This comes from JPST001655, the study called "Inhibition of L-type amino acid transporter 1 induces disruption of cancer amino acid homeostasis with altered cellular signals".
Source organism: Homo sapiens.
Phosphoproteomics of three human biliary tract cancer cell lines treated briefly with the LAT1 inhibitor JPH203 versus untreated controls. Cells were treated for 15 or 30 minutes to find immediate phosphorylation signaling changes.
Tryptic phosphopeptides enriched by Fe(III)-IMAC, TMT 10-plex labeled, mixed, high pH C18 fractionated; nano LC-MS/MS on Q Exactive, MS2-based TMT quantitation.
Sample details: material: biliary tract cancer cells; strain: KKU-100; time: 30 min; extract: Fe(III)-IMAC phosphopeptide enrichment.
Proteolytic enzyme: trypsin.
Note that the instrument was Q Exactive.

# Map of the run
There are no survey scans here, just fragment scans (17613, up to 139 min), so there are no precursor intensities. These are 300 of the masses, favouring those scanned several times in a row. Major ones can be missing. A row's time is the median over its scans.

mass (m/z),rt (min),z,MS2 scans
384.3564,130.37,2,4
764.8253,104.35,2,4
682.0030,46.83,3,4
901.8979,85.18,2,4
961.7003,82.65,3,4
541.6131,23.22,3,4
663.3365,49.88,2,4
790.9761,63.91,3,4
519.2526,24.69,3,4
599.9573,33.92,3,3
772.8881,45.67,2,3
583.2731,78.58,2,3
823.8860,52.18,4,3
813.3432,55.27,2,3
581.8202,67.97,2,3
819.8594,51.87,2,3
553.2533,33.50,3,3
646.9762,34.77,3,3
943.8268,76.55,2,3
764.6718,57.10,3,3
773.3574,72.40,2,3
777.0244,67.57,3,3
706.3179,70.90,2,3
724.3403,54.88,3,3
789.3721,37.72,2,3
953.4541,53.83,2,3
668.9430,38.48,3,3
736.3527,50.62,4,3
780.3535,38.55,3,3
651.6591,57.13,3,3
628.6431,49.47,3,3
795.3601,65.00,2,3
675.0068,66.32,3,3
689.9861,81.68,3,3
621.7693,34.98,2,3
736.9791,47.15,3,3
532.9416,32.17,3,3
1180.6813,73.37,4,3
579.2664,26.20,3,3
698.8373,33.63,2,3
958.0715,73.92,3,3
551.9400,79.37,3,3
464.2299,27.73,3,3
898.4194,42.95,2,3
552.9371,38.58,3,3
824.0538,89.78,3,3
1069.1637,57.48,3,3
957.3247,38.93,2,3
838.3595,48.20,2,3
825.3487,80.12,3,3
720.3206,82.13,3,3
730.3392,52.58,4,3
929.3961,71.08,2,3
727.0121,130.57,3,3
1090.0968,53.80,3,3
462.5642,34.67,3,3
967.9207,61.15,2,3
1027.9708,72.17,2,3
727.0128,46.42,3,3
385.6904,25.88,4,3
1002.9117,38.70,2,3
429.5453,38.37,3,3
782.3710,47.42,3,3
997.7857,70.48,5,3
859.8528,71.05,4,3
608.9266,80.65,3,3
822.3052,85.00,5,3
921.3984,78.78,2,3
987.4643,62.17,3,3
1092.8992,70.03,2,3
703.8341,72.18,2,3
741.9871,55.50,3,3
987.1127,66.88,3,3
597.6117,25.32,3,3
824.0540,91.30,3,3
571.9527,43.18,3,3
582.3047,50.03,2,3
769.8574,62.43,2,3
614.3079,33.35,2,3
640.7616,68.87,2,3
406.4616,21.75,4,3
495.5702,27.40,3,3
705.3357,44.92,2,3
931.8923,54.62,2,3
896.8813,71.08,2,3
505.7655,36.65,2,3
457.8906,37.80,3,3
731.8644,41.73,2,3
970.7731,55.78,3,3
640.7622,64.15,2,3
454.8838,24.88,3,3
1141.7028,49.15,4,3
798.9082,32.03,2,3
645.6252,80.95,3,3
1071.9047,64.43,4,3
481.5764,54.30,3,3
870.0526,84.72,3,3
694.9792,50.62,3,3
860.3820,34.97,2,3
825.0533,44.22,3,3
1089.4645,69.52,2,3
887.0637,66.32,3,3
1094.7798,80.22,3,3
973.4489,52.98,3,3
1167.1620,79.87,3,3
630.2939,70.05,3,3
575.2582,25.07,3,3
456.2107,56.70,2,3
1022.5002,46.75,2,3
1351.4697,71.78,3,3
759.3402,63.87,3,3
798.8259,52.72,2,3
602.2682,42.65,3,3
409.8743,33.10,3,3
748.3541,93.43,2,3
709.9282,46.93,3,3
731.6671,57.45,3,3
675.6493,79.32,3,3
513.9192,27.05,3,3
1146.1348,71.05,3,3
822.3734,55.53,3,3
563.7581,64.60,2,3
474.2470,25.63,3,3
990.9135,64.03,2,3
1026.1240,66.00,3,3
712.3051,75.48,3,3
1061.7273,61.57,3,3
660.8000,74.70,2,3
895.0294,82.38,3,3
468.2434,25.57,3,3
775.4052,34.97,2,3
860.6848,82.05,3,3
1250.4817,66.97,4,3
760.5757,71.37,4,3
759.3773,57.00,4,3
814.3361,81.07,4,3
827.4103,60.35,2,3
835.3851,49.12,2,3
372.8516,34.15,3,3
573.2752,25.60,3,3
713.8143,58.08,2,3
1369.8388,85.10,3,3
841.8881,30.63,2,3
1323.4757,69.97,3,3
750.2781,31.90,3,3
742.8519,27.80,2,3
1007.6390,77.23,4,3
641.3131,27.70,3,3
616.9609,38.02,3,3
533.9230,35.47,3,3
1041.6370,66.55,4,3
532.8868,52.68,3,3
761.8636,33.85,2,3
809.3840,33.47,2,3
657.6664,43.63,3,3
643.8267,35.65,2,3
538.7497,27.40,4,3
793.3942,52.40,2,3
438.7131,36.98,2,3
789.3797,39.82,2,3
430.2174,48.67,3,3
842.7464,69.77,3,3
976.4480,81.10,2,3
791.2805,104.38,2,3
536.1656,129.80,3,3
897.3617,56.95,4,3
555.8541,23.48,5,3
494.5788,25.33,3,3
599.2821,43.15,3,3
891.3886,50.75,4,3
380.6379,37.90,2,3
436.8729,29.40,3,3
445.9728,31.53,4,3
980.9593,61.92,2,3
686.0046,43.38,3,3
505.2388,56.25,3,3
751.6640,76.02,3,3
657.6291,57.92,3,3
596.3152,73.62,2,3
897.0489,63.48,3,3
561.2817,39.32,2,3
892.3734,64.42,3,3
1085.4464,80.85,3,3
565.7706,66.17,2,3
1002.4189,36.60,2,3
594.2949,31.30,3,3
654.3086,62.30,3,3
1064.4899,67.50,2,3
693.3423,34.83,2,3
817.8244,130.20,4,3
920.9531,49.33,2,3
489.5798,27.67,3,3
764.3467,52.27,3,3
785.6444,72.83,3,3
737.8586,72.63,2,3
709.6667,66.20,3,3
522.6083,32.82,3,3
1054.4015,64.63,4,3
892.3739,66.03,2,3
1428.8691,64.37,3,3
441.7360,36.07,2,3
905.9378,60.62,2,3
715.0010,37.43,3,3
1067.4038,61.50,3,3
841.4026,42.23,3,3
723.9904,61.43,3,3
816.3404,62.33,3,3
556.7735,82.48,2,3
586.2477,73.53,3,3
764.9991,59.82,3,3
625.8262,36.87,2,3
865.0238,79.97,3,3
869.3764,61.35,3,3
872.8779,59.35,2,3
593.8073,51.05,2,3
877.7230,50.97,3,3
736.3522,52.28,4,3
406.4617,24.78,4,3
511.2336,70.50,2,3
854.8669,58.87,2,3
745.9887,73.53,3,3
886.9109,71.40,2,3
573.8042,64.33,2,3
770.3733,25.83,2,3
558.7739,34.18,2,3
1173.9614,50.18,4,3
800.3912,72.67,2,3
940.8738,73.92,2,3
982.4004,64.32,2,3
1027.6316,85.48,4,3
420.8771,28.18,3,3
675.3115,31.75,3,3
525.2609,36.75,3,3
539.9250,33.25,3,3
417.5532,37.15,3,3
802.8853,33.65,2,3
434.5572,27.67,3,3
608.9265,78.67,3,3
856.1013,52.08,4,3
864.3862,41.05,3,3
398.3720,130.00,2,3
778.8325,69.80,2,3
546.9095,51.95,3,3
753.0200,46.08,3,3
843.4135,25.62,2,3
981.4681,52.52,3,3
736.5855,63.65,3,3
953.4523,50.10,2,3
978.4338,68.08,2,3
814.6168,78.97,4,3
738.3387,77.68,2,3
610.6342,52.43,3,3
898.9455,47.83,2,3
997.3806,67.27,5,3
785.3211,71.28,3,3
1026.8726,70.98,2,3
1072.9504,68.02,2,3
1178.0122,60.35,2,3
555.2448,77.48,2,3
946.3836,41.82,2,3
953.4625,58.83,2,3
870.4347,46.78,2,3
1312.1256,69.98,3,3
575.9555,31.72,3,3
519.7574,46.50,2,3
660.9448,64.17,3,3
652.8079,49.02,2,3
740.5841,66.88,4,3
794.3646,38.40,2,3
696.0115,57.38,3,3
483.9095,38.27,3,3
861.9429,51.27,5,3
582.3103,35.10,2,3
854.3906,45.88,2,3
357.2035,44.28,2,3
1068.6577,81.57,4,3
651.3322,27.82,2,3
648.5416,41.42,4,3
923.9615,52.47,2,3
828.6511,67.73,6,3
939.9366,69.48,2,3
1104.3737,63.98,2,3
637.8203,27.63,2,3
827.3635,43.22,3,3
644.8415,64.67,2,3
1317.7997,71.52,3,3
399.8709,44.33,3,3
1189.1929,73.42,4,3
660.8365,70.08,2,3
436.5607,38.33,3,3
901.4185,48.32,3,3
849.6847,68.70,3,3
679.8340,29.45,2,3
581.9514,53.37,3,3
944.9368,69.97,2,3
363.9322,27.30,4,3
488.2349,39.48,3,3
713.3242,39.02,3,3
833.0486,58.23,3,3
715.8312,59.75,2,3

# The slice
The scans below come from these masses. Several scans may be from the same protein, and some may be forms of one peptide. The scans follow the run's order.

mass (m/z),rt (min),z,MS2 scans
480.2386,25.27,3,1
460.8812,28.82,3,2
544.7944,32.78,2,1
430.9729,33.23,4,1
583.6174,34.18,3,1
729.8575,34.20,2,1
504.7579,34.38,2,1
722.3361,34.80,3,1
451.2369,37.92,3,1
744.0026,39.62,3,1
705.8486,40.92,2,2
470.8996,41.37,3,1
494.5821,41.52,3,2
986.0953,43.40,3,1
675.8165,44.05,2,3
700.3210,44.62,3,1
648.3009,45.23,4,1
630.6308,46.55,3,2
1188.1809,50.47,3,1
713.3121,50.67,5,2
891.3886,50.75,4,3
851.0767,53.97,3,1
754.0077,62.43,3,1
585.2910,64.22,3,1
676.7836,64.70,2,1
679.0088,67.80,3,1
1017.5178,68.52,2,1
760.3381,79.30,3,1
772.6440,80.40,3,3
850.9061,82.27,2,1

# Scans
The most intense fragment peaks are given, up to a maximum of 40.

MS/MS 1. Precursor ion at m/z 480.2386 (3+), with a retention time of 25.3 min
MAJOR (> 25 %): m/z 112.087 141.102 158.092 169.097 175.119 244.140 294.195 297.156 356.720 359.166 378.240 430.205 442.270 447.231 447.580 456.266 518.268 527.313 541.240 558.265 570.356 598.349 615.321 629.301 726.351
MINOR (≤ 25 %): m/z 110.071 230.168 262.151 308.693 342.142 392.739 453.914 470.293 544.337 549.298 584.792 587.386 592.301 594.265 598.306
Proposed peptide: (+229.16)-RTGAPAQADS(+79.97)R
Reliability: 99%
Ion assignments: 598.349 = b(4)-NH3; 527.313 = b(3)-NH3; 629.301 = y(6)-H3PO4; 430.205 = y(4)-H3PO4; 447.580 = precursor-H3PO4^3; 558.265 = y(5)-H3PO4; 297.156 = int PAQ; 169.097 = int AP; 141.102 = int AP-CO; 359.166 = y(3)-H3PO4; 244.140 = y(2)-H3PO4; 112.087 = R-NH3 immonium; 158.092 = y(1)-NH3; 726.351 = y(7)-H3PO4; 456.266 = b(7)^2; 356.720 = b(5)^2; 175.119 = y(1); 230.168 = intact tag; 470.293 = b(2)-NH3; 544.337 = b(3); 549.298 = b(9)^2

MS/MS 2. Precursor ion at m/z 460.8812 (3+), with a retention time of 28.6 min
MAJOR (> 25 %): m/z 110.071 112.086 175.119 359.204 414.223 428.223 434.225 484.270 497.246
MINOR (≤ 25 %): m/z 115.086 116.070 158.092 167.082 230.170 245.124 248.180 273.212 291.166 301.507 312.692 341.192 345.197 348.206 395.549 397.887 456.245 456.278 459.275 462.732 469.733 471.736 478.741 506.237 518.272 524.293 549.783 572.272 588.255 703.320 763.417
Proposed peptide: (+229.16)-DRPPC(+57.02)S(+79.97)PSR
Reliability: 98%
Ion assignments: 484.270 = b(2)-NH3; 175.119 = y(1); 112.086 = R-NH3 immonium; 428.223 = b(5)^2; 359.204 = y(3); 462.732 = b(6)-H3PO4^2; 345.197 = b(1); 158.092 = y(1)-NH3; 230.170 = intact tag; 291.166 = b(3)-NH3^2; 469.733 = y(8)-H3PO4^2; 348.206 = b(4)^2; 245.124 = y(2)-NH3; 588.255 = y(5)-H3PO4; 341.192 = y(3)-H2O

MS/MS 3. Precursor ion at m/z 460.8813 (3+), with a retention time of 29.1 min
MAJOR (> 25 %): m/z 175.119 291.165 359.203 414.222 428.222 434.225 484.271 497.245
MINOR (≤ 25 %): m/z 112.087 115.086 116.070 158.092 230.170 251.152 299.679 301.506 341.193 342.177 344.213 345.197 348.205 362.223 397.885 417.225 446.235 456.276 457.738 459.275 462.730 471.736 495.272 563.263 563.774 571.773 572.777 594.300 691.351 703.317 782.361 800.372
The same precursor as scan 2. The peaks in common include scan 2's b(1), b(4)^2, b(5)^2, y(1) and y(3).
Proposed peptide: (+229.16)-DRPPC(+57.02)S(+79.97)PSR
Reliability: 99%
Ion assignments: 484.271 = b(2)-NH3; 428.222 = b(5)^2; 175.119 = y(1); 359.203 = y(3); 291.165 = b(3)-NH3^2; 112.087 = R-NH3 immonium; 348.205 = b(4)^2; 462.730 = b(6)-H3PO4^2; 345.197 = b(1); 158.092 = y(1)-NH3; 251.152 = b(2)^2; 299.679 = b(3)^2; 342.177 = y(3)-NH3; 782.361 = y(7)-H3PO4; 230.170 = intact tag; 341.193 = y(3)-H2O

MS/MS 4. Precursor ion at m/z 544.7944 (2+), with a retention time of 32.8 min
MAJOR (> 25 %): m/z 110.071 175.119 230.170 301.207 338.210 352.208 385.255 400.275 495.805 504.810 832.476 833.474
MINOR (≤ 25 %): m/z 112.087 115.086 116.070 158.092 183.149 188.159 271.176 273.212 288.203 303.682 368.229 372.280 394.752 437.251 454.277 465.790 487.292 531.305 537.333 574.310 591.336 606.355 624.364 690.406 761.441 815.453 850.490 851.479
Proposed peptide: (+229.16)-AVHS(+79.97)PIR
Reliability: 99%
Ion assignments: 495.805 = precursor-H3PO4^2; 175.119 = y(1); 301.207 = b(1); 230.170 = intact tag; 400.275 = b(2); 110.071 = H immonium; 352.208 = b(5)-H3PO4^2; 385.255 = y(3); 606.355 = b(4)-H3PO4; 372.280 = a(2); 273.212 = a(1); 112.087 = R-NH3 immonium; 288.203 = y(2); 591.336 = y(5)-H3PO4; 537.333 = b(3); 158.092 = y(1)-NH3; 303.682 = b(4)-H3PO4^2; 454.277 = y(4)-H3PO4; 690.406 = y(6)-H3PO4; 368.229 = y(3)-NH3; 271.176 = y(2)-NH3

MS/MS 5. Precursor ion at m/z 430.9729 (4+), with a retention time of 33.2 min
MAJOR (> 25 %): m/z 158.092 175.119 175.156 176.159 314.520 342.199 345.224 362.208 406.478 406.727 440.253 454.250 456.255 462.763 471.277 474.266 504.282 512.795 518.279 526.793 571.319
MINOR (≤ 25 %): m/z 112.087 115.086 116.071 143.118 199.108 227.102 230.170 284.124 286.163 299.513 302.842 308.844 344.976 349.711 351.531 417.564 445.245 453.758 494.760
Proposed peptide: (+229.16)-S(+79.97)RERPSQPEGLR
Reliability: 65%
Not ruled out: (+229.16)-SRERPS(+79.97)QPEGLR 20%
Ion assignments under the best match: 345.224 = y(3); 175.119 = y(1); 571.319 = y(5); 474.266 = y(4); 462.763 = b(6)-H3PO4^2; 158.092 = y(1)-NH3; 406.478 = precursor-H3PO4^4; 456.255 = y(4)-H2O; 526.793 = b(7)-H3PO4^2; 406.727 = precursor-H3PO4^4 iso1; 230.170 = intact tag; 112.087 = R-NH3 immonium; 286.163 = y(5)^2; 284.124 = int PEG

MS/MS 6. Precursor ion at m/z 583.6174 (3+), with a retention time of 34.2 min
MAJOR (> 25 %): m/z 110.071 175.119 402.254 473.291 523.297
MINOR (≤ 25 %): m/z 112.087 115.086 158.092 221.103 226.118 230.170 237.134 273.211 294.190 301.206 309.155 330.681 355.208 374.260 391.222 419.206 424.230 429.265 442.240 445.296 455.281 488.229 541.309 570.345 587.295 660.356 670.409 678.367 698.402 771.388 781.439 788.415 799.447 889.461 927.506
Proposed peptide: (+229.16)-ATAPQTQHVS(+79.97)PM(+15.99)R
Reliability: 99%
Ion assignments: 473.291 = b(3); 110.071 = H immonium; 402.254 = b(2); 175.119 = y(1); 355.208 = y(3)-CH4SO; 698.402 = b(5); 445.296 = a(3); 230.170 = intact tag; 301.206 = b(1); 927.506 = b(7); 226.118 = int PQ; 455.281 = b(3)-H2O; 587.295 = y(5)-H3PO4; 799.447 = b(6); 112.087 = R-NH3 immonium; 419.206 = y(3); 670.409 = a(5); 781.439 = b(6)-H2O; 158.092 = y(1)-NH3; 273.211 = a(1); 570.345 = b(4); 237.134 = int HV; 488.229 = y(4)-H3PO4; 374.260 = a(2)

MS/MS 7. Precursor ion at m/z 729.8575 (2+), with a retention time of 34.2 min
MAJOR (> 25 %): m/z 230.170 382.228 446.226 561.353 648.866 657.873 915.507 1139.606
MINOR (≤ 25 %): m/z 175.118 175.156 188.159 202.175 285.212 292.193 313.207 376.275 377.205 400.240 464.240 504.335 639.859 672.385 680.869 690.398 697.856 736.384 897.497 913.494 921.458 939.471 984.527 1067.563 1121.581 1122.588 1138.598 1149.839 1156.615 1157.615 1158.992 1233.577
Proposed peptide: (+229.16)-M(+15.99)S(+79.97)PQEGQK(+229.16)
Reliability: 99%
Ion assignments: 230.170 = intact tag; 915.507 = y(6); 561.353 = y(3); 446.226 = b(2)-H3PO4; 376.275 = y(1); 690.398 = y(4); 697.856 = precursor-CH4SO^2; 984.527 = y(7)-H3PO4; 377.205 = b(1); 680.869 = precursor-H3PO4^2; 672.385 = y(4)-H2O; 897.497 = y(6)-H2O; 504.335 = y(2)

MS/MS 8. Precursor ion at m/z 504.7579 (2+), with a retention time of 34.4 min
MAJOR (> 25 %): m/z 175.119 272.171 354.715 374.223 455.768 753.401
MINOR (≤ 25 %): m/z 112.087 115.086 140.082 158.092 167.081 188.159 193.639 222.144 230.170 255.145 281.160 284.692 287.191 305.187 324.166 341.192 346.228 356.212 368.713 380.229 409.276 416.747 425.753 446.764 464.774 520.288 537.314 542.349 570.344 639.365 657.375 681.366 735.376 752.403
Proposed peptide: (+229.16)-GSPVS(+79.97)PR
Reliability: 99%
Ion assignments: 455.768 = precursor-H3PO4^2; 272.171 = y(2); 175.119 = y(1); 374.223 = b(2); 639.365 = b(5)-H3PO4; 346.228 = a(2); 542.349 = a(4); 230.170 = intact tag; 570.344 = b(4); 287.191 = b(1); 255.145 = y(2)-NH3; 158.092 = y(1)-NH3; 537.314 = y(5)-H3PO4; 112.087 = R-NH3 immonium; 356.212 = b(2)-H2O; 341.192 = y(3)-H3PO4

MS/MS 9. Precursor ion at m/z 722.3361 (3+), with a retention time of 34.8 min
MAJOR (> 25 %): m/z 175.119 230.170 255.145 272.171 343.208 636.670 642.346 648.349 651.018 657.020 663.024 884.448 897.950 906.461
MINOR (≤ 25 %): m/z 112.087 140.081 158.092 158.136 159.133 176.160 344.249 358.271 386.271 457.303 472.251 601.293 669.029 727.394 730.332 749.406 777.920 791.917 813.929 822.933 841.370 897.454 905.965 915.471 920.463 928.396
Proposed peptide: (+229.16)-RK(+229.16)TS(+79.97)QS(+79.97)EEEEAPR
Reliability: 60%
Not ruled out: (+229.16)-RK(+229.16)T(+79.97)SQS(+79.97)EEEEAPR 30%
Ion assignments under the best match: 343.208 = y(3); 255.145 = y(2)-NH3; 175.119 = y(1); 230.170 = intact tag; 272.171 = y(2); 472.251 = y(4); 928.396 = y(8)-H3PO4; 730.332 = y(6); 457.303 = b(4)-H3PO4^2; 601.293 = y(5); 158.092 = y(1)-NH3; 112.087 = R-NH3 immonium; 386.271 = b(1); 841.370 = y(7)-H2O

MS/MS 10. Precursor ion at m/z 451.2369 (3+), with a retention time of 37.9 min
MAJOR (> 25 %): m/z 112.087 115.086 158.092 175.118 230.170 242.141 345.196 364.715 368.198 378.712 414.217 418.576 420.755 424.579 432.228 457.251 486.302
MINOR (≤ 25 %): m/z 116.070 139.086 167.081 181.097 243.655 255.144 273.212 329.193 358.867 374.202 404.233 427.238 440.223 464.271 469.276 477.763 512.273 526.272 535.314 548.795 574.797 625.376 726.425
Proposed peptide: (+229.16)-DS(+79.97)PTRPTLR
Reliability: 98%
Ion assignments: 486.302 = y(4); 175.118 = y(1); 414.217 = b(2)-H3PO4; 345.196 = b(1); 418.576 = precursor-H3PO4^3; 230.170 = intact tag; 112.087 = R-NH3 immonium; 420.755 = y(7)^2; 158.092 = y(1)-NH3; 726.425 = y(6)-NH3; 469.276 = y(4)-NH3; 243.655 = y(4)^2; 625.376 = y(5)-NH3

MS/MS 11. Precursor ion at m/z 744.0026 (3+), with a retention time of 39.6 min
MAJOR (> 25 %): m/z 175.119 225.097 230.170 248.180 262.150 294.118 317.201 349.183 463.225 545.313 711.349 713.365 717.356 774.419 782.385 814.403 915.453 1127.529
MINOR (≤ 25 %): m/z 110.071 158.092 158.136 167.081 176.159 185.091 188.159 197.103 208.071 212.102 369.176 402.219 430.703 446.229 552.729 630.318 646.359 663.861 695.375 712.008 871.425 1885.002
Proposed peptide: (+229.16)-SIDTQT(+79.97)PGGADRGSN(+0.98)NSSR
Reliability: 75%
Not ruled out: (+229.16)-SIDTQT(+79.97)PGGADRGSNN(+0.98)SSR 10%
Ion assignments under the best match: 230.170 = intact tag; 262.150 = y(2); 175.119 = y(1); 545.313 = b(3); 463.225 = y(4); 349.183 = y(3); 774.419 = b(5); 317.201 = b(1); 711.349 = precursor-H3PO4^3; 646.359 = b(4); 430.703 = y(8)-H2O^2; 212.102 = int PGG; 158.092 = y(1)-NH3

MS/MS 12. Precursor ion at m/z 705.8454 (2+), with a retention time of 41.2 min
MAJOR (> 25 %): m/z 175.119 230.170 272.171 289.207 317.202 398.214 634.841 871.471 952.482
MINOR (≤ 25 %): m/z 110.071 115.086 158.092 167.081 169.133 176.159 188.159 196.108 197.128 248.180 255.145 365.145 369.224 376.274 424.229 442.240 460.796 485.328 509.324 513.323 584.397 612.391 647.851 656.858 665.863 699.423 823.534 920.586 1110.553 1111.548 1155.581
Proposed peptide: (+229.16)-SPVVSGDTS(+79.97)PR
Reliability: 95%
Ion assignments: 230.170 = intact tag; 272.171 = y(2); 175.119 = y(1); 317.202 = b(1); 289.207 = a(1); 871.471 = b(7); 513.323 = b(3); 612.391 = b(4); 656.858 = precursor-H3PO4^2; 255.145 = y(2)-NH3; 169.133 = int PV-CO; 485.328 = a(3); 442.240 = y(4)-H3PO4; 158.092 = y(1)-NH3; 197.128 = int PV; 699.423 = b(5); 584.397 = a(4)

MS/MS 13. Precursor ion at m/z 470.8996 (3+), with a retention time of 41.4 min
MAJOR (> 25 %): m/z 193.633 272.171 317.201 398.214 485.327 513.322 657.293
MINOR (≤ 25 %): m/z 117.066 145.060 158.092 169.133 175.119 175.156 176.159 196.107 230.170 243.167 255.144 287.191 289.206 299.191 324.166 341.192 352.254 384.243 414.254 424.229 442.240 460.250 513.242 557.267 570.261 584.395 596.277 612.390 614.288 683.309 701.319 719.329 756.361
Same neutral mass as scan 12, in a different charge state and at about the same time. The peaks in common include scan 12's b(1), b(3), b(4), y(1) and y(2).
Proposed peptide: (+229.16)-SPVVSGDTS(+79.97)PR
Reliability: 95%
Ion assignments: 513.322 = b(3); 317.201 = b(1); 485.327 = a(3); 272.171 = y(2); 230.170 = intact tag; 175.119 = y(1); 701.319 = y(7)-H3PO4; 289.206 = a(1); 612.390 = b(4); 442.240 = y(4)-H3PO4; 614.288 = y(6)-H3PO4; 584.395 = a(4); 414.254 = b(2); 255.144 = y(2)-NH3; 145.060 = int SG; 341.192 = y(3)-H3PO4; 117.066 = int SG-CO; 557.267 = y(5)-H3PO4; 158.092 = y(1)-NH3

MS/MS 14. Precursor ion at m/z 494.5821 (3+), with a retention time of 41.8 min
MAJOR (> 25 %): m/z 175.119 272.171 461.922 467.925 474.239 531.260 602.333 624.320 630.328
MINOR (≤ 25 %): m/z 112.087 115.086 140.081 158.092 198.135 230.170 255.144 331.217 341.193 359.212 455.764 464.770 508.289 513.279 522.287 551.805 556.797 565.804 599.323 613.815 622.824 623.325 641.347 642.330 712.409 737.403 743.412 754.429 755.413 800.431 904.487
Proposed peptide: (+229.16)-EDGVLGSRS(+79.97)PR
Reliability: 99%
Ion assignments: 272.171 = y(2); 531.260 = b(3); 630.328 = b(4); 175.119 = y(1); 474.239 = b(2); 602.333 = a(4); 461.922 = precursor-H3PO4^3; 230.170 = intact tag; 112.087 = R-NH3 immonium; 455.764 = y(9)-H3PO4^2; 359.212 = b(1); 522.287 = b(8)^2; 255.144 = y(2)-NH3; 556.797 = b(9)-H3PO4^2; 743.412 = b(5); 800.431 = b(6); 331.217 = a(1); 754.429 = y(7)-H3PO4; 641.347 = y(6)-H3PO4; 341.193 = y(3)-H3PO4; 158.092 = y(1)-NH3; 513.279 = b(8)-H2O^2

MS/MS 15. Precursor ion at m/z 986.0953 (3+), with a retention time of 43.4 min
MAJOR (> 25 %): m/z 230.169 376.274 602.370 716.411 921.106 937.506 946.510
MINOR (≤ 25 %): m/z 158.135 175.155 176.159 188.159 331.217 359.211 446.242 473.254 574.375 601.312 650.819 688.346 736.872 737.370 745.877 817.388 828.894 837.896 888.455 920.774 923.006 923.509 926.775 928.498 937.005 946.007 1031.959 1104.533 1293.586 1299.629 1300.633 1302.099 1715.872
Proposed peptide: (+229.16)-ENQSEGK(+229.16)GS(+79.97)DS(+79.97)DSEGDNPEK(+229.16)
Reliability: 55%
Not ruled out: (+229.16)-ENQSEGK(+229.16)GS(+79.97)DSDS(+79.97)EGDNPEK(+229.16) 20%; (+229.16)-ENQSEGK(+229.16)GSDS(+79.97)DS(+79.97)EGDNPEK(+229.16) 20%
Ion assignments under the best match: 230.169 = intact tag; 602.370 = y(3); 376.274 = y(1); 716.411 = y(4); 737.370 = b(10)-H3PO4^2 iso1; 359.211 = b(1); 817.388 = b(5); 601.312 = b(3); 736.872 = b(10)-H3PO4^2; 473.254 = b(2); 888.455 = y(6); 1104.533 = y(8); 688.346 = b(4); 331.217 = a(1)

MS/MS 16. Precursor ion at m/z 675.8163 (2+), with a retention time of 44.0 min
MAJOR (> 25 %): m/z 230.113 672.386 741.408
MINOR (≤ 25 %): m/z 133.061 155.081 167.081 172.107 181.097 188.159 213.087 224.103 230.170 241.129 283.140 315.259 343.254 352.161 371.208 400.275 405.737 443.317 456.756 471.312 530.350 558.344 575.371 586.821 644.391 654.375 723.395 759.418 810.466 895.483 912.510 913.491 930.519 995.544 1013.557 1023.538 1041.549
Proposed peptide: (+229.16)-LGASNS(+79.97)PGQPN
Reliability: 99%
Ion assignments: 230.113 = y(2); 741.408 = b(6)-H3PO4; 672.386 = b(5); 213.087 = y(2)-NH3; 230.170 = intact tag; 471.312 = b(3); 558.344 = b(4); 343.254 = b(1); 133.061 = y(1); 400.275 = b(2); 315.259 = a(1); 1023.538 = b(9)-H3PO4; 443.317 = a(3); 895.483 = b(8)-H3PO4; 530.350 = a(4); 283.140 = int PGQ; 644.391 = a(5); 654.375 = b(5)-H2O; 155.081 = int PG

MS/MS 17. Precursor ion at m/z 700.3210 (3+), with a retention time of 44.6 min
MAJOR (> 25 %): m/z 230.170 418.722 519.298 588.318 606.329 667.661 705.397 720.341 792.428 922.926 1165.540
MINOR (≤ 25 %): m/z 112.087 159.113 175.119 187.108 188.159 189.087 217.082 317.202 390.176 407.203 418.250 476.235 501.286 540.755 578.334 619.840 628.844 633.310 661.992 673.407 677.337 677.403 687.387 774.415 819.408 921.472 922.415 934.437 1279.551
Proposed peptide: (+229.16)-STTSVSEEDVSSRYS(+79.97)R
Reliability: 70%
Not ruled out: (+229.16)-STTSVSEEDVS(+79.97)SRYSR 15%; (+229.16)-STTSVSEEDVSS(+79.97)RYSR 10%
Ion assignments under the best match: 606.329 = b(4); 418.722 = y(7)-H3PO4^2; 230.170 = intact tag; 667.661 = precursor-H3PO4^3; 588.318 = b(4)-H2O; 705.397 = b(5); 519.298 = b(3); 1165.540 = b(9); 792.428 = b(6); 217.082 = int SE; 407.203 = y(3)-H3PO4; 187.108 = int SV; 677.403 = a(5); 418.250 = b(2); 476.235 = y(8)-H3PO4^2; 578.334 = a(4); 317.202 = b(1); 774.415 = b(6)-H2O; 189.087 = int TS; 175.119 = y(1); 112.087 = R-NH3 immonium; 501.286 = b(3)-H2O; 921.472 = b(7); 159.113 = int SV-CO; 540.755 = y(9)-H3PO4^2; 687.387 = b(5)-H2O

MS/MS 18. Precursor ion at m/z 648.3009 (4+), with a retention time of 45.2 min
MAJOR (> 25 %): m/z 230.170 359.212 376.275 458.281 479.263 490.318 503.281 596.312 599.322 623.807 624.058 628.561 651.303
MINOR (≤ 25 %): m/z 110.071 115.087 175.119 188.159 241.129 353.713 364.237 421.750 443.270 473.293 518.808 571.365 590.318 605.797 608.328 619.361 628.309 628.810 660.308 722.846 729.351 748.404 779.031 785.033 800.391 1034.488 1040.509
Proposed peptide: (+229.16)-EVLRDDC(+57.02)S(+79.97)DGETREENK(+229.16)
Reliability: 98%
Ion assignments: 230.170 = intact tag; 479.263 = b(6)^2; 596.312 = y(8)^2; 503.281 = y(6)^2; 624.058 = precursor-H3PO4^4 iso1; 458.281 = b(2); 359.212 = b(1); 623.807 = precursor-H3PO4^4; 651.303 = b(9)-H3PO4^2; 490.318 = y(2); 376.275 = y(1); 571.365 = b(3); 619.361 = y(3); 421.750 = b(5)^2; 748.404 = y(4); 473.293 = y(2)-NH3; 364.237 = b(4)^2

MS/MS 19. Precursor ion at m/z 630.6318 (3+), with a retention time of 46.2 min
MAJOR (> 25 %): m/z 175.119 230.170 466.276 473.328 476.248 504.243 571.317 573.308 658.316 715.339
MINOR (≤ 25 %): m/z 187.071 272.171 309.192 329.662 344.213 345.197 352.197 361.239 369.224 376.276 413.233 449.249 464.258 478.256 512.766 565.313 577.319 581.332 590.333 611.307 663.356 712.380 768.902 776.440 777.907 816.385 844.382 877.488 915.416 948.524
Proposed peptide: (+229.16)-GGC(+57.02)PGGEATLS(+79.97)QPPPR
Reliability: 98%
Ion assignments: 504.243 = b(3); 466.276 = y(4); 230.170 = intact tag; 715.339 = b(6); 476.248 = a(3); 658.316 = b(5); 175.119 = y(1); 776.440 = y(7)-H3PO4; 369.224 = y(3); 844.382 = b(7); 663.356 = y(6)-H3PO4; 816.385 = a(7); 352.197 = y(3)-NH3; 877.488 = y(8)-H3PO4; 272.171 = y(2); 449.249 = y(4)-NH3; 344.213 = b(2); 187.071 = int GE; 915.416 = b(8); 948.524 = y(9)-H3PO4

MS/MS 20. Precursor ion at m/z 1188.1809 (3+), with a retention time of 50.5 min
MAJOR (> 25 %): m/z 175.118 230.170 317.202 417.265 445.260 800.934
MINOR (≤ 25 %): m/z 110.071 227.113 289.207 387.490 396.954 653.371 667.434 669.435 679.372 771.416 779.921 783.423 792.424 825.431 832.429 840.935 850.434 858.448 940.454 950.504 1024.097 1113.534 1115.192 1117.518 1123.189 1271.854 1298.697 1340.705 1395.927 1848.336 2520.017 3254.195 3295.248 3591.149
Proposed peptide: (+229.16)-SQPPGEDS(+79.97)DT(+79.97)DVDDDSRPPGRPAEVHLER
Reliability: 90%
Ion assignments: 445.260 = b(2); 317.202 = b(1); 230.170 = intact tag; 417.265 = a(2); 175.118 = y(1); 800.934 = y(14)^2; 289.207 = a(1); 950.504 = y(8); 792.424 = y(14)-NH3^2; 940.454 = b(7); 1340.705 = y(12)-NH3; 110.071 = H immonium; 858.448 = y(15)^2; 653.371 = y(5); 679.372 = y(12)^2; 825.431 = b(6)

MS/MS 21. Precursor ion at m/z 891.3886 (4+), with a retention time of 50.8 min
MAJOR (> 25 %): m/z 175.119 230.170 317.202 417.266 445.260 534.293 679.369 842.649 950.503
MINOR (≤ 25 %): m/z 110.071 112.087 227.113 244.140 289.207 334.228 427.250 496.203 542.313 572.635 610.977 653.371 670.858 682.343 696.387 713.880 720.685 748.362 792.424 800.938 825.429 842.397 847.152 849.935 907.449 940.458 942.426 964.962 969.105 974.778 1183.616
The same neutral mass as scan 20, at another charge and at about the same time. The peaks in common include scan 20's b(2), b(6), b(7), y(1), y(5), y(8), y(12)^2 and y(14)^2.
Proposed peptide: (+229.16)-SQPPGEDS(+79.97)DT(+79.97)DVDDDSRPPGRPAEVHLER
Reliability: 85%
Not ruled out: (+229.16)-SQPPGEDS(+79.97)DTDVDDDS(+79.97)RPPGRPAEVHLER 10%
Ion assignments under the best match: 445.260 = b(2); 534.293 = y(14)^3; 175.119 = y(1); 679.369 = y(12)^2; 317.202 = b(1); 950.503 = y(8); 417.266 = a(2); 230.170 = intact tag; 610.977 = y(16)^3; 682.343 = y(18)^3; 572.635 = y(15)^3; 110.071 = H immonium; 792.424 = y(14)-NH3^2; 653.371 = y(5); 670.858 = y(12)-NH3^2; 427.250 = b(2)-H2O; 825.429 = b(6); 496.203 = int PPGED; 696.387 = b(5); 800.938 = y(14)^2; 964.962 = y(17)-NH3^2; 289.207 = a(1); 907.449 = y(16)-NH3^2; 940.458 = b(7); 542.313 = b(3); 112.087 = R-NH3 immonium; 720.685 = y(19)^3; 244.140 = int SR; 849.935 = y(15)-NH3^2

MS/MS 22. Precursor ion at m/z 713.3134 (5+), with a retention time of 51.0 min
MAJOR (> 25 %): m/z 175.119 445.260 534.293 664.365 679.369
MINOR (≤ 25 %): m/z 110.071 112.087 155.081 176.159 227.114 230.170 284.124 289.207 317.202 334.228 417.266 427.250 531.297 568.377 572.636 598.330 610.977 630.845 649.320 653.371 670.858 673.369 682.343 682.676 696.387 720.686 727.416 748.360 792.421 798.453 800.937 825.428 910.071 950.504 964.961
The same neutral mass as scan 21, at another charge and at about the same time. The peaks in common include that scan's y(8), y(12)^2, y(14)^2, y(14)^3, y(15)^3, y(16)^3, y(18)^3 and y(19)^3.
Proposed peptide: (+229.16)-SQPPGEDS(+79.97)DT(+79.97)DVDDDSRPPGRPAEVHLER
Reliability: 90%
Not ruled out: (+229.16)-SQPPGEDS(+79.97)DTDVDDDS(+79.97)RPPGRPAEVHLER 5%
Ion assignments under the best match: 445.260 = b(2); 679.369 = y(12)^2; 175.119 = y(1); 534.293 = y(14)^3; 317.202 = b(1); 417.266 = a(2); 230.170 = intact tag; 682.676 = y(18)^3 iso1; 950.504 = y(8); 610.977 = y(16)^3; 572.636 = y(15)^3; 682.343 = y(18)^3; 110.071 = H immonium; 792.421 = y(14)-NH3^2; 696.387 = b(5); 427.250 = b(2)-H2O; 653.371 = y(5); 964.961 = y(17)-NH3^2; 670.858 = y(12)-NH3^2; 284.124 = int PGE; 649.320 = y(17)^3; 155.081 = int PG; 720.686 = y(19)^3; 800.937 = y(14)^2; 825.428 = b(6); 112.087 = R-NH3 immonium; 289.207 = a(1); 630.845 = y(11)^2

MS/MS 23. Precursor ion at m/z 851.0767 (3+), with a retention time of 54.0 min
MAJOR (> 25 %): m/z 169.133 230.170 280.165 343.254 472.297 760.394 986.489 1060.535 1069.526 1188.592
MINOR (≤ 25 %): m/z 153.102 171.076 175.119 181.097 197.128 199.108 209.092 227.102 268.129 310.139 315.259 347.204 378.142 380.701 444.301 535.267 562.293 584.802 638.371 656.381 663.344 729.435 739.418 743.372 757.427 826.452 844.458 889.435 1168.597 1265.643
Proposed peptide: (+229.16)-LEPSTSTDQPVT(+79.97)PEPTSQATR
Reliability: 99%
Ion assignments: 760.394 = y(7); 472.297 = b(2); 986.489 = y(9); 230.170 = intact tag; 1060.535 = b(8); 343.254 = b(1); 1069.526 = y(10)-H3PO4; 169.133 = int PV-CO; 1188.592 = b(9); 181.097 = int PT-H2O; 757.427 = b(5); 656.381 = b(4); 175.119 = y(1); 199.108 = int PT; 444.301 = a(2); 1265.643 = y(12)-H3PO4; 227.102 = int EP; 535.267 = y(10)-H3PO4^2; 739.418 = b(5)-H2O; 562.293 = y(5); 889.435 = y(8); 209.092 = int EP-H2O; 315.259 = a(1); 844.458 = b(6); 378.142 = int PVT(+79.97); 347.204 = y(3); 826.452 = b(6)-H2O; 729.435 = a(5); 197.128 = int PV; 638.371 = b(4)-H2O; 663.344 = y(6); 743.372 = y(7)-NH3; 1168.597 = y(11)-H3PO4; 380.701 = y(7)^2; 584.802 = y(11)-H3PO4^2

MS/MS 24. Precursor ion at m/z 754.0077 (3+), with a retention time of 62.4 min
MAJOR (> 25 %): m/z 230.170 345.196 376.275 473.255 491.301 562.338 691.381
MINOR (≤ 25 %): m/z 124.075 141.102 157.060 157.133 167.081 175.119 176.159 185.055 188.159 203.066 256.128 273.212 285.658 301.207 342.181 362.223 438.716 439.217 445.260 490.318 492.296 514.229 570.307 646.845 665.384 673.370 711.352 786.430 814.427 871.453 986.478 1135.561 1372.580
Proposed peptide: (+229.16)-DQPPFGDS(+79.97)DDSVEADK(+229.16)
Reliability: 65%
Not ruled out: (+229.16)-DQPPFGDSDDS(+79.97)VEADK(+229.16) 35%
Ion assignments under the best match: 473.255 = b(2); 230.170 = intact tag; 376.275 = y(1); 691.381 = y(4); 562.338 = y(3); 345.196 = b(1); 491.301 = y(2); 814.427 = b(5); 570.307 = b(3); 445.260 = a(2); 786.430 = a(5); 673.370 = y(4)-H2O; 986.478 = b(7); 514.229 = int PPFGD; 203.066 = int DS; 185.055 = int DS-H2O; 342.181 = int PPF; 871.453 = b(6); 1372.580 = b(11)-H3PO4

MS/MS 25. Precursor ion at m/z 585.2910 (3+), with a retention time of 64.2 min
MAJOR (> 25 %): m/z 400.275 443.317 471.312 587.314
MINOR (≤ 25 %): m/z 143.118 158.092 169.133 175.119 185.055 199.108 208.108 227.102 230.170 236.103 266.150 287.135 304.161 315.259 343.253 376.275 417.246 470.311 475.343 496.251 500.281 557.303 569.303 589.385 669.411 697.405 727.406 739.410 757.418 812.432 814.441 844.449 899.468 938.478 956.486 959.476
Proposed peptide: (+229.16)-LGAPEN(+0.98)S(+79.97)GISTLER
Reliability: 85%
Ion assignments: 471.312 = b(3); 400.275 = b(2); 443.317 = a(3); 587.314 = y(5)-H2O; 230.170 = intact tag; 175.119 = y(1); 343.253 = b(1); 697.405 = b(5); 500.281 = y(4)-H2O; 199.108 = int PE-CO; 669.411 = a(5); 757.418 = y(7)-H2O; 227.102 = int PE; 315.259 = a(1); 844.449 = y(8)-H3PO4; 304.161 = y(2); 812.432 = b(6); 417.246 = y(3); 959.476 = y(9)-H3PO4; 938.478 = b(8)-H3PO4; 158.092 = y(1)-NH3; 287.135 = y(2)-NH3

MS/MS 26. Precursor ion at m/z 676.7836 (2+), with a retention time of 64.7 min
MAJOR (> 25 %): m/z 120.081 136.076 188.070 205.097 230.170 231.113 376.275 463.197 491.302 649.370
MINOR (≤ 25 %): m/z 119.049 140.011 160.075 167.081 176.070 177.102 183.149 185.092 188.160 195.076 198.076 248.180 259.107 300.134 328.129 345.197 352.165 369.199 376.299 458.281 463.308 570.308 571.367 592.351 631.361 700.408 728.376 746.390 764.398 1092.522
Proposed peptide: unidentified

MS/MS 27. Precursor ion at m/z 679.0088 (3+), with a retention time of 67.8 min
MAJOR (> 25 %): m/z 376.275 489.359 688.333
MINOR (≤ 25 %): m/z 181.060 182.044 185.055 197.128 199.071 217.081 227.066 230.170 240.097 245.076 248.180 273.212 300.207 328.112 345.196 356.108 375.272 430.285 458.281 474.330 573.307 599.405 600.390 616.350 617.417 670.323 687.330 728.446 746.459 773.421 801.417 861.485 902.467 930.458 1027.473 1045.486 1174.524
Proposed peptide: (+229.16)-DLDDIEDEN(+0.98)EQLK(+229.16)
Reliability: 98%
Ion assignments: 688.333 = b(4); 376.275 = y(1); 489.359 = y(2); 617.417 = y(3); 573.307 = b(3); 801.417 = b(5); 230.170 = intact tag; 345.196 = b(1); 1045.486 = b(7); 600.390 = y(3)-NH3; 245.076 = int ED; 217.081 = int ED-CO; 930.458 = b(6); 227.066 = int ED-H2O; 861.485 = y(5); 746.459 = y(4); 458.281 = b(2); 773.421 = a(5); 902.467 = a(6); 728.446 = y(4)-H2O; 670.323 = b(4)-H2O; 430.285 = a(2); 1027.473 = b(7)-H2O; 1174.524 = b(8); 599.405 = y(3)-H2O

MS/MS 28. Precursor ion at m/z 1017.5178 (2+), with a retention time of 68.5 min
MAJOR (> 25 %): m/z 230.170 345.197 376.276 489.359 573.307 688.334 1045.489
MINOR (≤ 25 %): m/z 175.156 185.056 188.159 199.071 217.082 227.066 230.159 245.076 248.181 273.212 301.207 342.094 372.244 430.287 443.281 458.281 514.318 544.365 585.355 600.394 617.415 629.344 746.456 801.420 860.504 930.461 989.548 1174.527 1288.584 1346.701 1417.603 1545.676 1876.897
Relative to scan 27, the neutral mass is about 0.98 Da lighter. Shared peaks include that scan's b(5), b(6), b(7), b(8), y(1), y(2), y(3) and y(4). Moved by the same mass: that scan's y(5) to 860.504.
Proposed peptide: (+229.16)-DLDDIEDENEQLK(+229.16)
Reliability: 99%
Ion assignments: 688.334 = b(4); 230.170 = intact tag; 376.276 = y(1); 345.197 = b(1); 573.307 = b(3); 1045.489 = b(7); 489.359 = y(2); 617.415 = y(3); 801.420 = b(5); 930.461 = b(6); 746.456 = y(4); 458.281 = b(2); 245.076 = int ED; 989.548 = y(6); 1288.584 = b(9); 227.066 = int ED-H2O; 217.082 = int ED-CO; 1417.603 = b(10); 430.287 = a(2); 1545.676 = b(11); 1346.701 = y(9); 600.394 = y(3)-NH3; 860.504 = y(5); 1174.527 = b(8)

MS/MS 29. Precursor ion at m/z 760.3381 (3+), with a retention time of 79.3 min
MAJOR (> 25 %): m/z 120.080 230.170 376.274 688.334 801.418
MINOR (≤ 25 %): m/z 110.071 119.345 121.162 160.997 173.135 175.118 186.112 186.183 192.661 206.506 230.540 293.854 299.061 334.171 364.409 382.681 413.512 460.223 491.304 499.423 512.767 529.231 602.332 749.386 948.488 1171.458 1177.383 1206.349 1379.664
Proposed peptide: (+229.16)-DDIDLFGS(+79.97)DNEEEDK(+229.16)
Reliability: 99%
Ion assignments: 688.334 = b(4); 376.274 = y(1); 801.418 = b(5); 120.080 = F immonium; 230.170 = intact tag; 460.223 = b(2); 491.304 = y(2); 749.386 = y(4); 948.488 = b(6); 602.332 = y(3)-H2O

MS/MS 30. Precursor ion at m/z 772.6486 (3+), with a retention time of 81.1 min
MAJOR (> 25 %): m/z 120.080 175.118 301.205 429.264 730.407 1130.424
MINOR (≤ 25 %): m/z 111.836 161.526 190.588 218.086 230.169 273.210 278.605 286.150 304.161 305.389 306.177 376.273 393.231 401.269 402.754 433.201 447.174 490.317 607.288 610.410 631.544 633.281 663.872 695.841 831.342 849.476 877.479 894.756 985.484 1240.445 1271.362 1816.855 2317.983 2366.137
Proposed peptide: (+229.16)-AQPFGFIDS(+79.97)DT(+79.97)DAEEER
Reliability: 99%
Ion assignments: 429.264 = b(2); 120.080 = F immonium; 730.407 = b(5); 301.205 = b(1); 175.118 = y(1); 633.281 = y(5); 230.169 = intact tag; 849.476 = a(6); 304.161 = y(2); 877.479 = b(6); 401.269 = a(2); 831.342 = y(7)-H3PO4; 433.201 = y(3); 273.210 = a(1); 286.150 = y(2)-H2O

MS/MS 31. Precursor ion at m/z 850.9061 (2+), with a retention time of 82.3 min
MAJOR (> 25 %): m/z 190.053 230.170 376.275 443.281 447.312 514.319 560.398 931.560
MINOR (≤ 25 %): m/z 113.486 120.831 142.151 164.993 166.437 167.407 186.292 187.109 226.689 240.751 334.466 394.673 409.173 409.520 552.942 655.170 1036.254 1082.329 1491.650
Proposed peptide: (+42.01)-M(+15.99)EGQS(+79.97)VEELLAK(+229.16)
Reliability: 90%
Ion assignments: 447.312 = y(2); 376.275 = y(1); 230.170 = intact tag; 560.398 = y(3); 931.560 = y(6); 190.053 = b(1)

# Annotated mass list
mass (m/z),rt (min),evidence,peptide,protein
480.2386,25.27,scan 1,(+229.16)-RTGAPAQADS(+79.97)R,BTF3
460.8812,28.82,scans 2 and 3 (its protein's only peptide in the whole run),(+229.16)-DRPPC(+57.02)S(+79.97)PSR,PTBP3 (rests on one peptide)
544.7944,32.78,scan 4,(+229.16)-AVHS(+79.97)PIR,MICAL3
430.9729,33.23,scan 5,(+229.16)-S(+79.97)RERPSQPEGLR (site uncertain),EIF4G1
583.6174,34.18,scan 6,(+229.16)-ATAPQTQHVS(+79.97)PM(+15.99)R,EEF1D
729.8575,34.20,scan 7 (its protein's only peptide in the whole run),(+229.16)-M(+15.99)S(+79.97)PQEGQK(+229.16),TRIM22 (rests on one peptide)
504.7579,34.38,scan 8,(+229.16)-GSPVS(+79.97)PR,MDC1
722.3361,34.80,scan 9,(+229.16)-RK(+229.16)TS(+79.97)QS(+79.97)EEEEAPR (site uncertain),MICAL3
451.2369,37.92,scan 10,(+229.16)-DS(+79.97)PTRPTLR,MICAL3
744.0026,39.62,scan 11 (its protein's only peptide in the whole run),(+229.16)-SIDTQT(+79.97)PGGADRGSN(+0.98)NSSR (uncertain),FAM117B (rests on one peptide)
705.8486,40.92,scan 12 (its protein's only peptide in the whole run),(+229.16)-SPVVSGDTS(+79.97)PR,MAPT (rests on one peptide)
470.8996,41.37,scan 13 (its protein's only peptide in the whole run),(+229.16)-SPVVSGDTS(+79.97)PR,MAPT (rests on one peptide)
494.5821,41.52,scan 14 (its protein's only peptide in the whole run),(+229.16)-EDGVLGSRS(+79.97)PR,FAM193A (rests on one peptide)
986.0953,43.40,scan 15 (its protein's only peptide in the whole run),(+229.16)-ENQSEGK(+229.16)GS(+79.97)DS(+79.97)DSEGDNPEK(+229.16) (site uncertain),VPS4A (rests on one peptide)
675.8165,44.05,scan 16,(+229.16)-LGASNS(+79.97)PGQPN,RBM25
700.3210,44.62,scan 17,(+229.16)-STTSVSEEDVSSRYS(+79.97)R (site uncertain),PAWR
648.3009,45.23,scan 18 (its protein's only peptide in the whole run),(+229.16)-EVLRDDC(+57.02)S(+79.97)DGETREENK(+229.16),ZNF655 (rests on one peptide)
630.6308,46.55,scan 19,(+229.16)-GGC(+57.02)PGGEATLS(+79.97)QPPPR,BTF3
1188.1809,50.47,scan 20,(+229.16)-SQPPGEDS(+79.97)DT(+79.97)DVDDDSRPPGRPAEVHLER,MDC1
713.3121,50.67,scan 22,(+229.16)-SQPPGEDS(+79.97)DT(+79.97)DVDDDSRPPGRPAEVHLER (site uncertain),MDC1
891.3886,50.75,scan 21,(+229.16)-SQPPGEDS(+79.97)DT(+79.97)DVDDDSRPPGRPAEVHLER (site uncertain),MDC1
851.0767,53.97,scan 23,(+229.16)-LEPSTSTDQPVT(+79.97)PEPTSQATR,MDC1
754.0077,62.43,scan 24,(+229.16)-DQPPFGDS(+79.97)DDSVEADK(+229.16) (site uncertain),MDC1
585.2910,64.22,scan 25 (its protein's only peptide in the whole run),(+229.16)-LGAPEN(+0.98)S(+79.97)GISTLER,FARP1 (rests on one peptide)
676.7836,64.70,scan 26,unlabelled,-
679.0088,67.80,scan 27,(+229.16)-DLDDIEDEN(+0.98)EQLK(+229.16),PAWR
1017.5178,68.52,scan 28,(+229.16)-DLDDIEDENEQLK(+229.16),PAWR
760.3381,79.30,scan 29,(+229.16)-DDIDLFGS(+79.97)DNEEEDK(+229.16),EEF1D
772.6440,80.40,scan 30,(+229.16)-AQPFGFIDS(+79.97)DT(+79.97)DAEEER,MDC1
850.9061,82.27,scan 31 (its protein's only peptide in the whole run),(+42.01)-M(+15.99)EGQS(+79.97)VEELLAK(+229.16),RRS1 (rests on one peptide)

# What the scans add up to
- Scans 1 and 19: 2 peptides of Transcription factor BTF3 (BTF3, P20290). These scans cover residues 3-13 and 20-35 of its 206 residues.
- Scans 4, 9 and 10: 3 peptides of [F-actin]-monooxygenase MICAL3 (MICAL3, Q7RTP6). These scans cover residues 682-694, 1218-1224 and 1648-1656 of its 2002 residues.
- Scans 6 and 29: 2 peptides of Elongation factor 1-delta (EEF1D, P29692). These scans cover residues 124-136 and 155-169 of its 281 residues.
- Scans 8, 20, 21, 22, 23, 24 and 30: 5 peptides of Mediator of DNA damage checkpoint protein 1 (MDC1, Q14676). These scans cover residues 292-337, 488-503, 994-1000 and 1414-1434 of its 2089 residues.
- Scans 17, 27 and 28: 2 peptides of PRKC apoptosis WT1 regulator protein (PAWR, Q96IZ0). These scans cover residues 228-243 and 313-325 of its 340 residues.